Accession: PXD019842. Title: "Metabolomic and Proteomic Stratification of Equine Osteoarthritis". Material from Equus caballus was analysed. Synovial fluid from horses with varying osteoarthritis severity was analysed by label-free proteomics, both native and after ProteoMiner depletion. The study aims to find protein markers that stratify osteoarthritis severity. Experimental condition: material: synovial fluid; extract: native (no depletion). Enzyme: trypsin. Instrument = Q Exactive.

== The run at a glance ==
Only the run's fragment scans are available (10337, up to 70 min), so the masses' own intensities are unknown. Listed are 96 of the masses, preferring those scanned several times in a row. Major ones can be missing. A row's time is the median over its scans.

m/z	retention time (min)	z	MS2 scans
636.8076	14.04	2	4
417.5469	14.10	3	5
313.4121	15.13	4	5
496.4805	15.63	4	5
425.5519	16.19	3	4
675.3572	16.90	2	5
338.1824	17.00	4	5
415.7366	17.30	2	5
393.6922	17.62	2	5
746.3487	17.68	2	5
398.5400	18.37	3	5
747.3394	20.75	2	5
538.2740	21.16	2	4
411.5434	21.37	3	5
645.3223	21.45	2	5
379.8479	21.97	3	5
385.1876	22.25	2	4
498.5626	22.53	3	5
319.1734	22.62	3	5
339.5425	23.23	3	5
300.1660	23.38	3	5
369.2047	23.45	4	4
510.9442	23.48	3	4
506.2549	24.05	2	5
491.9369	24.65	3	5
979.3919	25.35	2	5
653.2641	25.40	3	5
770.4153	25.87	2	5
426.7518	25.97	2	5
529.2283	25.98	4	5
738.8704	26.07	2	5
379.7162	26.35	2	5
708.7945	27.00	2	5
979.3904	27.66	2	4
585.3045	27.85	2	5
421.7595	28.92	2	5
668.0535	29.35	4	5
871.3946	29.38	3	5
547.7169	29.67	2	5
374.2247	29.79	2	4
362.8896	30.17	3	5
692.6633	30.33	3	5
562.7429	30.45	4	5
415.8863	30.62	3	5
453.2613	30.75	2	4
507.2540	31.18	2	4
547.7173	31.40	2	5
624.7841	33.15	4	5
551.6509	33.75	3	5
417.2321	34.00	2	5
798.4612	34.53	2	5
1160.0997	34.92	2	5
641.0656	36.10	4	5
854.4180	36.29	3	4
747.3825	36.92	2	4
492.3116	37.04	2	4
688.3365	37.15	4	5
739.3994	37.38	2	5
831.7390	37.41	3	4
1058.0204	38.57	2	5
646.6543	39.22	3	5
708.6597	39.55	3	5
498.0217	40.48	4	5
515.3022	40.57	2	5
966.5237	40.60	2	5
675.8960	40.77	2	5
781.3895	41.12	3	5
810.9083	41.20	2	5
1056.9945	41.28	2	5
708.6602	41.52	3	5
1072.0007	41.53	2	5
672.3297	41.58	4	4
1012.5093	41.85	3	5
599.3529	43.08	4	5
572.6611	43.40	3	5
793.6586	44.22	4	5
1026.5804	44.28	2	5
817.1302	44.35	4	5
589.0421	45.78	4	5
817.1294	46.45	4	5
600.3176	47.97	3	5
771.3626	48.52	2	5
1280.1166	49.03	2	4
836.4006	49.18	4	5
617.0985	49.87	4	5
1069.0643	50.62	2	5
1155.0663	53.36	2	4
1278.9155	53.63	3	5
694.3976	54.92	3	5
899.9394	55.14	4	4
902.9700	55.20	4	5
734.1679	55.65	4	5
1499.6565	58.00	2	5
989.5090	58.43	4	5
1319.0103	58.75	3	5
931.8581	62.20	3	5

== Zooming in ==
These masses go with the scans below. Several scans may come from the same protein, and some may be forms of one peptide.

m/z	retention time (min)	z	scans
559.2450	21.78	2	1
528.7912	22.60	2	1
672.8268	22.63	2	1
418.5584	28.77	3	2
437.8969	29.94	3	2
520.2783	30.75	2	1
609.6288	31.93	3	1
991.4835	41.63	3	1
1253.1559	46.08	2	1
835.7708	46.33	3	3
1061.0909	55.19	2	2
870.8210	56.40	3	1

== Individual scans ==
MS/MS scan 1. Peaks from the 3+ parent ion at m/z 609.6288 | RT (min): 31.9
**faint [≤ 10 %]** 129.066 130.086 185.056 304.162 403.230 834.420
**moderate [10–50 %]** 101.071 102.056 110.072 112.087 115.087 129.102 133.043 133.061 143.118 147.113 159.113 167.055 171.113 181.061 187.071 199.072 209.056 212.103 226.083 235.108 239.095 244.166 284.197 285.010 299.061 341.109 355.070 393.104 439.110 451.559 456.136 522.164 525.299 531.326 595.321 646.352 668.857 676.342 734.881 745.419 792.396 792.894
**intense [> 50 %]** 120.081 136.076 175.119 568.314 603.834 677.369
Top hit: ENDDFASFRVDKVER, 99%
Source protein: Histidine-rich glycoprotein (hrg, A0A915VF08)
Fragment annotation: a1+ at 102.056, immonium R-NH3 at 112.087, immonium F at 120.081, y1+ at 175.119, b2-H2O+ at 226.083, int. SF at 235.108, y2+ at 304.162, b3-H2O+ at 341.109, y3+ at 403.230, b4-H2O+ at 456.136, y4+ at 531.326, y9++ at 568.314, y10-NH3++ at 595.321, y10++ at 603.834, y5+ at 646.352, y11-NH3++ at 668.857, y11++ at 677.369, y12++ at 734.881, y6+ at 745.419, y13++ at 792.396, y13++ M+1 at 792.894

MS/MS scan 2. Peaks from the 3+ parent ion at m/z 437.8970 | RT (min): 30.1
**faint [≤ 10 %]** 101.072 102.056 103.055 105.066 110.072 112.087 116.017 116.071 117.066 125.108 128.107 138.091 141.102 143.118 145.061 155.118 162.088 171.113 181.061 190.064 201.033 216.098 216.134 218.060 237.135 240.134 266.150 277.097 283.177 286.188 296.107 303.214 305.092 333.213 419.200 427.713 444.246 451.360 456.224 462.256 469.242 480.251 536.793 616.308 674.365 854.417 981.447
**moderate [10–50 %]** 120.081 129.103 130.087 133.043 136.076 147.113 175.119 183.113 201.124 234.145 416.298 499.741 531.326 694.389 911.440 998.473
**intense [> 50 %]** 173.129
Top hit: LSISGC(cam)YDLKR, 99%
Source protein: Serpin family A member 1 (SERPINA1, A0A5F5PRE7)
Fragment annotation: immonium R-NH3 at 112.087, int. SG-CO at 117.066, immonium C(cam) at 133.043, immonium Y at 136.076, int. SG at 145.061, a2+ at 173.129, y1+ at 175.119, b2-H2O+ at 183.113, int. GC(cam)-CO at 190.064, b2+ at 201.124, int. GC(cam) at 218.060, y2-NH3+ at 286.188, y2+ at 303.214, int. SGC(cam) at 305.092, y3+ at 416.298, y6-NH3++ at 419.200, y6++ at 427.713, y7++ at 456.224, y8++ at 499.741, y4+ at 531.326, y5+ at 694.389, y6+ at 854.417, y7+ at 911.440, y8-NH3+ at 981.447, y8+ at 998.473

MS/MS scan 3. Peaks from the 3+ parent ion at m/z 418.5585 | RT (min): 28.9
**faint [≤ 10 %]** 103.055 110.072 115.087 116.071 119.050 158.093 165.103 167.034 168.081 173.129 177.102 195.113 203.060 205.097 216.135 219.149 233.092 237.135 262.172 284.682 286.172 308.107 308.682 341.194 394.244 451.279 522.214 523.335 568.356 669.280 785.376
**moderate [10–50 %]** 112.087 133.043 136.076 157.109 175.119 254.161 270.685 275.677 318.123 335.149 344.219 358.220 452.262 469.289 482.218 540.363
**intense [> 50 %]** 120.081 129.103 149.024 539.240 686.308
Top hit: RPSKVFGFC(cam)R, 99%
Source protein: Histidine-rich glycoprotein (hrg, A0A915VF08)
Fragment annotation: immonium R-NH3 at 112.087, immonium F at 120.081, immonium C(cam) at 133.043, y1-H2O+ at 157.109, y1-NH3+ at 158.093, y2++ at 168.081, y1+ at 175.119, int. FG-CO at 177.102, int. FG at 205.097, int. SK at 216.135, b2-NH3+ at 237.135, b2+ at 254.161, b5-H2O++ at 275.677, b5++ at 284.682, int. FC(cam) at 308.107, y2-NH3+ at 318.123, y2+ at 335.149, b3+ at 341.194, b6++ at 358.220, b4-H2O+ at 451.279, b4-NH3+ at 452.262, b4+ at 469.289, y3+ at 482.218, y4-NH3+ at 522.214, y4+ at 539.240, a5+ at 540.363, b5+ at 568.356, y5-NH3+ at 669.280, y5+ at 686.308, y6+ at 785.376

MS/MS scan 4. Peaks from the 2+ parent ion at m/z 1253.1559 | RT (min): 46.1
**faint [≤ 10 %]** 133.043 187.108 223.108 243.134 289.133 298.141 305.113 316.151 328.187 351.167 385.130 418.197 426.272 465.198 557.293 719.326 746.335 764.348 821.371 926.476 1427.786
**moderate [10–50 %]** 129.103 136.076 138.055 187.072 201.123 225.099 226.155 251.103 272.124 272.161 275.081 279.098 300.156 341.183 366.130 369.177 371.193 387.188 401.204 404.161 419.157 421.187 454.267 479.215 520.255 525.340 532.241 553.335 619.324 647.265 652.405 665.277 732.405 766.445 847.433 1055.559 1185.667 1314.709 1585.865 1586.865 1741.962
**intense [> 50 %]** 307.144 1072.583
Top hit: ADLSYDVGVSALEIPKDIVVNC(cam)K, 99%
Source protein: Histidine-rich glycoprotein (hrg, A0A915VF08)
Fragment annotation: y1-H2O+ at 129.103, immonium C(cam) at 133.043, immonium Y at 136.076, b2+ at 187.072, int. VS at 187.108, int. LS at 201.123, int. SY-CO at 223.108, int. PK at 226.155, int. LE at 243.134, int. SY at 251.103, int. DVG at 272.124, a3+ at 272.161, int. NC(cam) at 275.081, int. YD at 279.098, y2-H2O+ at 289.133, int. DLS-H2O at 298.141, b3+ at 300.156, y2+ at 307.144, int. DLS at 316.151, int. DIV at 328.187, int. PKD at 341.183, int. SYD at 366.130, b4-H2O+ at 369.177, int. DVGV at 371.193, b4+ at 387.188, int. SALE at 401.204, y3-NH3+ at 404.161, y3+ at 421.187, int. IVVN at 426.272, int. IPKD at 454.267, int. SYDV at 465.198, int. DLSY at 479.215, y4+ at 520.255, b5-H2O+ at 532.241, int. PKDIV at 553.335, y5+ at 619.324, b6-H2O+ at 647.265, int. PKDIVV at 652.405, b6+ at 665.277, y6+ at 732.405, b7-H2O+ at 746.335, b7+ at 764.348, b8+ at 821.371, y7+ at 847.433, y9-NH3+ at 1055.559, y9+ at 1072.583, y10+ at 1185.667, y11+ at 1314.709, y12+ at 1427.786, y14+ at 1585.865, y14+ M+1 at 1586.865, y16+ at 1741.962

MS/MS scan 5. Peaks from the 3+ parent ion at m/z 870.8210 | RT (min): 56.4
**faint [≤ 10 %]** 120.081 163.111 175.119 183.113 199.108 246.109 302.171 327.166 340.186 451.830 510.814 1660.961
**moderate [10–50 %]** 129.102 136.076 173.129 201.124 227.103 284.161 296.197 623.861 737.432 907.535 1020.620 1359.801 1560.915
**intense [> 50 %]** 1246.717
Top hit: LSISGTYDLTSILPELGITKVFSR, 90%
Source protein: Serpin family A member 1 (SERPINA1, A0A5F5PRE7)
Fragment annotation: immonium F at 120.081, immonium Y at 136.076, a2+ at 173.129, y1+ at 175.119, b2-H2O+ at 183.113, int. PE-CO at 199.108, b2+ at 201.124, int. PE at 227.103, int. SGT at 246.109, int. LTS-H2O at 284.161, b3-H2O+ at 296.197, int. LTS at 302.171, int. LPE at 340.186, y9++ at 510.814, y11++ at 623.861, y6+ at 737.432, y8+ at 907.535, y9+ at 1020.620, y11+ at 1246.717, y12+ at 1359.801, y15+ at 1660.961

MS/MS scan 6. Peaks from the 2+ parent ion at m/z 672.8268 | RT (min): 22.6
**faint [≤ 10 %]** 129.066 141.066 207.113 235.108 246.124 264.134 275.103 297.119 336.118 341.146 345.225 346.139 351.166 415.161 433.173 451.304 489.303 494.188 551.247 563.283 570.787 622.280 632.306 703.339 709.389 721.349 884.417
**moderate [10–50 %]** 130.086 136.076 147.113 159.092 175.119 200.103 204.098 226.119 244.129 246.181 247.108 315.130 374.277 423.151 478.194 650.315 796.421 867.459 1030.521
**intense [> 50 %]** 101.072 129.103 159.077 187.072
Top hit: DAQYASGYDKVK, 99%
Source protein: Complement factor B (CFB, A0A3Q2IDD2)
Fragment annotation: immonium Q at 101.072, y1-H2O+ at 129.103, y1-NH3+ at 130.086, immonium Y at 136.076, y1+ at 147.113, a2+ at 159.077, b2+ at 187.072, int. AQ at 200.103, int. YA-CO at 207.113, int. YA at 235.108, int. DK at 244.129, y2+ at 246.181, b3-H2O+ at 297.119, b3+ at 315.130, int. GYD at 336.118, y3+ at 374.277, int. SGYD at 423.151, b4+ at 478.194, y4+ at 489.303, y10-H2O++ at 570.787, y6+ at 709.389, y7+ at 796.421, y8+ at 867.459, y9+ at 1030.521

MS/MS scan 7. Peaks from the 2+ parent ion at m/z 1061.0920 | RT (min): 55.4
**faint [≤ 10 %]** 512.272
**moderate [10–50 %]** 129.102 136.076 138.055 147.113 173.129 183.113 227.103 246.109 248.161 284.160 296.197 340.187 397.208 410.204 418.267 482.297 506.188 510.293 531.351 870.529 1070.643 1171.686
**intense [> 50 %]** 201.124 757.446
Against scan 5, this peptide measures about 489.27 Da lighter. Shared peaks include scan 5's b2+. Moved by the same mass: scan 5's y6+ to 248.161 (y2+ here), y8+ to 418.267 (y4+ here), y9+ to 531.351 (y5+ here), y11+ to 757.446 (y7+ here), y12+ to 870.529 (y8+ here).
Top hit: LSISGTYDLTSILPELGITK, 90%
Source protein: Serpin family A member 1 (SERPINA1, A0A5F5PRE7)
Fragment annotation: y1-H2O+ at 129.102, immonium Y at 136.076, y1+ at 147.113, a2+ at 173.129, b2-H2O+ at 183.113, b2+ at 201.124, int. PE at 227.103, int. SGT at 246.109, y2+ at 248.161, b3-H2O+ at 296.197, int. LPE at 340.187, int. PELG at 397.208, y4+ at 418.267, int. PELGI at 510.293, y5+ at 531.351, y7+ at 757.446, y8+ at 870.529, y10+ at 1070.643, y11+ at 1171.686

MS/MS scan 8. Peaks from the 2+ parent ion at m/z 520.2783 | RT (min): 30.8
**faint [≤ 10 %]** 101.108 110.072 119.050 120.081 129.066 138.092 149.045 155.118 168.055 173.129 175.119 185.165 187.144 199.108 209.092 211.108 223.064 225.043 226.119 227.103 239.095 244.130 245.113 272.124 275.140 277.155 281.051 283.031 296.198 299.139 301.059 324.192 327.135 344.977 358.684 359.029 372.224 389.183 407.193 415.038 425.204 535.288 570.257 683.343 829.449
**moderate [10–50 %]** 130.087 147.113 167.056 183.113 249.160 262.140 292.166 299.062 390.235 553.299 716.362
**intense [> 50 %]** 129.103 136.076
Top hit: (pyro)-QVLYYKDK, 99%
Source protein: Beta-2-glycoprotein 1 (APOH, F6Z041)
Fragment annotation: immonium K at 101.108, y1-H2O+ at 129.103, y1-NH3+ at 130.087, immonium Y at 136.076, y1+ at 147.113, a2+ at 183.113, b2+ at 211.108, y2-H2O+ at 244.130, y2-NH3+ at 245.113, y2+ at 262.140, y4++ at 277.155, int. YK at 292.166, a3+ at 296.198, int. YY-CO at 299.139, b3+ at 324.192, int. YY at 327.135, y5++ at 358.684, y3-H2O+ at 372.224, y3+ at 390.235, int. YKD at 407.193, y4-H2O+ at 535.288, y4+ at 553.299, int. YYKD at 570.257, y5+ at 716.362, y6+ at 829.449

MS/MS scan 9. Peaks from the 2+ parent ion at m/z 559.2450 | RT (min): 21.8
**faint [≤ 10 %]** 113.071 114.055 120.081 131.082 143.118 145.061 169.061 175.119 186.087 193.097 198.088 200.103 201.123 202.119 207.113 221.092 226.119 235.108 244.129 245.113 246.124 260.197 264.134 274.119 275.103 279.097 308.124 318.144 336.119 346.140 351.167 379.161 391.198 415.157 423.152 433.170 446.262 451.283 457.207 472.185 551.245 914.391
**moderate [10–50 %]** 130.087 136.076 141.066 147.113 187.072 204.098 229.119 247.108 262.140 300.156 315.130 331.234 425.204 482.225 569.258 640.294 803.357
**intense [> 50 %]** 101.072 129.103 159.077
Relative to scan 6, this peptide measures about 227.16 Da lighter. Shared peaks include that scan's b2+, b3+ and y1+. Shifted by that mass: scan 6's y4+ to 262.140 (y2+ here), y6+ to 482.225 (y4+ here), y7+ to 569.258 (y5+ here), y8+ to 640.294 (y6+ here), y9+ to 803.357 (y7+ here).
Top hit: DAQYASGYDK, 99%
Source protein: Complement factor B (CFB, A0A3Q2IDD2)
Fragment annotation: immonium Q at 101.072, y1-H2O+ at 129.103, y1-NH3+ at 130.087, immonium Y at 136.076, int. SG at 145.061, y1+ at 147.113, a2+ at 159.077, b2-H2O+ at 169.061, b2+ at 187.072, int. GY-CO at 193.097, int. AQ at 200.103, int. YA-CO at 207.113, int. GY at 221.092, int. YA at 235.108, y2-H2O+ at 244.129, y2-NH3+ at 245.113, y2+ at 262.140, int. YD at 279.097, int. SGY at 308.124, b3+ at 315.130, int. GYD at 336.119, int. YASG at 379.161, int. SGYD at 423.152, y3+ at 425.204, y8-H2O++ at 457.207, y4+ at 482.225, y5-H2O+ at 551.245, y5+ at 569.258, y6+ at 640.294, y7+ at 803.357, y8-NH3+ at 914.391

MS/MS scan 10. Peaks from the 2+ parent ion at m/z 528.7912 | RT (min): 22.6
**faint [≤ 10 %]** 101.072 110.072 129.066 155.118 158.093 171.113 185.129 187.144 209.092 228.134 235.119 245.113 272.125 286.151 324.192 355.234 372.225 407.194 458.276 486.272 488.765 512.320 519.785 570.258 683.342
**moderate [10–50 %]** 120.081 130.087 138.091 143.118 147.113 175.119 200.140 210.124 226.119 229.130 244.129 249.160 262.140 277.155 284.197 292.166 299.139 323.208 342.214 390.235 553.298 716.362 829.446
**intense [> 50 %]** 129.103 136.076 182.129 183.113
Compared with scan 8, the neutral mass is about 17.03 Da heavier. Recurring here: that scan's y1+, y2+, y3+, y4+, y4++, y5+ and y6+. Moved by the same mass: that scan's b2+ to 228.134.
Top hit: QVLYYKDK, 99%
Source protein: Beta-2-glycoprotein 1 (APOH, F6Z041)
Fragment annotation: a1+ at 101.072, y1-H2O+ at 129.103, y1-NH3+ at 130.087, immonium Y at 136.076, y1+ at 147.113, a2+ at 200.140, b2-H2O+ at 210.124, b2+ at 228.134, y2-H2O+ at 244.129, y2-NH3+ at 245.113, y2+ at 262.140, y4++ at 277.155, int. YK at 292.166, b3-H2O+ at 323.208, b3-NH3+ at 324.192, y3-H2O+ at 372.225, y3+ at 390.235, int. YKD at 407.194, b4-H2O+ at 486.272, precursor-H2O++ at 519.785, y4+ at 553.298, int. YYKD at 570.258, y5+ at 716.362, y6+ at 829.446

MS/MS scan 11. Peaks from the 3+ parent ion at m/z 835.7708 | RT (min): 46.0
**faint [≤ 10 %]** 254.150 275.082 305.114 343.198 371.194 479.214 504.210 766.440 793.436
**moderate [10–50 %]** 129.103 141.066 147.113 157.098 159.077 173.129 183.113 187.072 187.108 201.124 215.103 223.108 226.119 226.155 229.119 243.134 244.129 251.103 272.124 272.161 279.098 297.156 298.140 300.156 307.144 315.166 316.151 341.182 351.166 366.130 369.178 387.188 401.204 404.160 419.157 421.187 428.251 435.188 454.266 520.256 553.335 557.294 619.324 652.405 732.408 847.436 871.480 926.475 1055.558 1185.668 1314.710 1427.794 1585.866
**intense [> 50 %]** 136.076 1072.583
Same neutral mass as scan 4, at another charge and at about the same time. Recurring here: that scan's y5+, y6+, y7+, y9+, y10+, y11+, y12+ and y14+.
Top hit: ADLSYDVGVSALEIPKDIVVNC(cam)K, 99%
Source protein: Histidine-rich glycoprotein (hrg, A0A915VF08)
Fragment annotation: y1-H2O+ at 129.103, immonium Y at 136.076, y1+ at 147.113, int. VG at 157.098, a2+ at 159.077, int. LS-CO at 173.129, int. LS-H2O at 183.113, b2+ at 187.072, int. VS at 187.108, int. LS at 201.124, int. DV at 215.103, int. SY-CO at 223.108, int. PK at 226.155, int. DL at 229.119, int. LE at 243.134, int. KD at 244.129, int. SY at 251.103, int. DVG at 272.124, a3+ at 272.161, int. NC(cam) at 275.082, int. YD at 279.098, int. DLS-H2O at 298.140, b3+ at 300.156, y2+ at 307.144, int. GVSA at 315.166, int. DLS at 316.151, int. PKD at 341.182, int. VGVS at 343.198, int. SYD at 366.130, b4-H2O+ at 369.178, int. DVGV at 371.194, b4+ at 387.188, int. SALE at 401.204, y3-NH3+ at 404.160, y3+ at 421.187, int. YDVG at 435.188, int. IPKD at 454.266, int. DLSY at 479.214, y4+ at 520.256, int. PKDIV at 553.335, y5+ at 619.324, int. PKDIVV at 652.405, y6+ at 732.408, y14++ at 793.436, y7+ at 847.436, y16++ at 871.480, y9-NH3+ at 1055.558, y9+ at 1072.583, y10+ at 1185.668, y11+ at 1314.710, y12+ at 1427.794, y14+ at 1585.866

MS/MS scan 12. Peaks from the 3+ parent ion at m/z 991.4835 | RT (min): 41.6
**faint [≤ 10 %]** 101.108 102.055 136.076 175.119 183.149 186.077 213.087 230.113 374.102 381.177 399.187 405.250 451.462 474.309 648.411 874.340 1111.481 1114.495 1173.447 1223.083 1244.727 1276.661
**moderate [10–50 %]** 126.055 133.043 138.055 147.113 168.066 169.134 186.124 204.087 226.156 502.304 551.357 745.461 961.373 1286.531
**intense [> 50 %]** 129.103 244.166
Top hit: C(pyrocam)TEEGKWSPDLPVC(cam)SPIKC(cam)PPPPIPK, 40%
Source protein: Beta-2-glycoprotein 1 (APOH, F6Z041), if the peptide is right
Fragment annotation: immonium K at 101.108, immonium E at 102.055, y1-H2O+ at 129.103, immonium C(cam) at 133.043, y1+ at 147.113, y2-H2O+ at 226.156, y2+ at 244.166, b3+ at 374.102, int. PPPI at 405.250, int. PPPPI at 502.304, y5+ at 551.357, y6+ at 648.411, y7+ at 745.461, b7+ at 874.340, b8+ at 961.373, b19++ at 1114.495, b10+ at 1173.447, b11+ at 1286.531

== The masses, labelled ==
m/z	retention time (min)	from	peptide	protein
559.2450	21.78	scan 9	DAQYASGYDK	CFB
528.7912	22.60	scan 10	QVLYYKDK	APOH
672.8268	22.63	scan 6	DAQYASGYDKVK	CFB
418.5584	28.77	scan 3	RPSKVFGFC(cam)R	hrg
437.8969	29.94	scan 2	LSISGC(cam)YDLKR	SERPINA1
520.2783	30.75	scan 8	(pyro)-QVLYYKDK	APOH
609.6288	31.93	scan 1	ENDDFASFRVDKVER	hrg
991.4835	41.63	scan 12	C(pyrocam)TEEGKWSPDLPVC(cam)SPIKC(cam)PPPPIPK (only a guess)	APOH, if the peptide is right
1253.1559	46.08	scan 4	ADLSYDVGVSALEIPKDIVVNC(cam)K	hrg
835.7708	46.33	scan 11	ADLSYDVGVSALEIPKDIVVNC(cam)K	hrg
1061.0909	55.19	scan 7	LSISGTYDLTSILPELGITK	SERPINA1
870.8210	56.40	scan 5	LSISGTYDLTSILPELGITKVFSR	SERPINA1

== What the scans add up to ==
- Scans 1, 3, 4 and 11: 3 peptides of Histidine-rich glycoprotein (hrg, A0A915VF08). These scans cover residues 171-185 and 213-245 of its 509 residues.
- Scans 2, 5 and 7: 3 peptides of Serpin family A member 1 (SERPINA1, A0A5F5PRE7). These scans cover residues 318-328 and 359-382 of its 462 residues.
- Scans 6 and 9: 2 peptides of Complement factor B (CFB, A0A3Q2IDD2). These scans cover residues 663-674 of its 768 residues.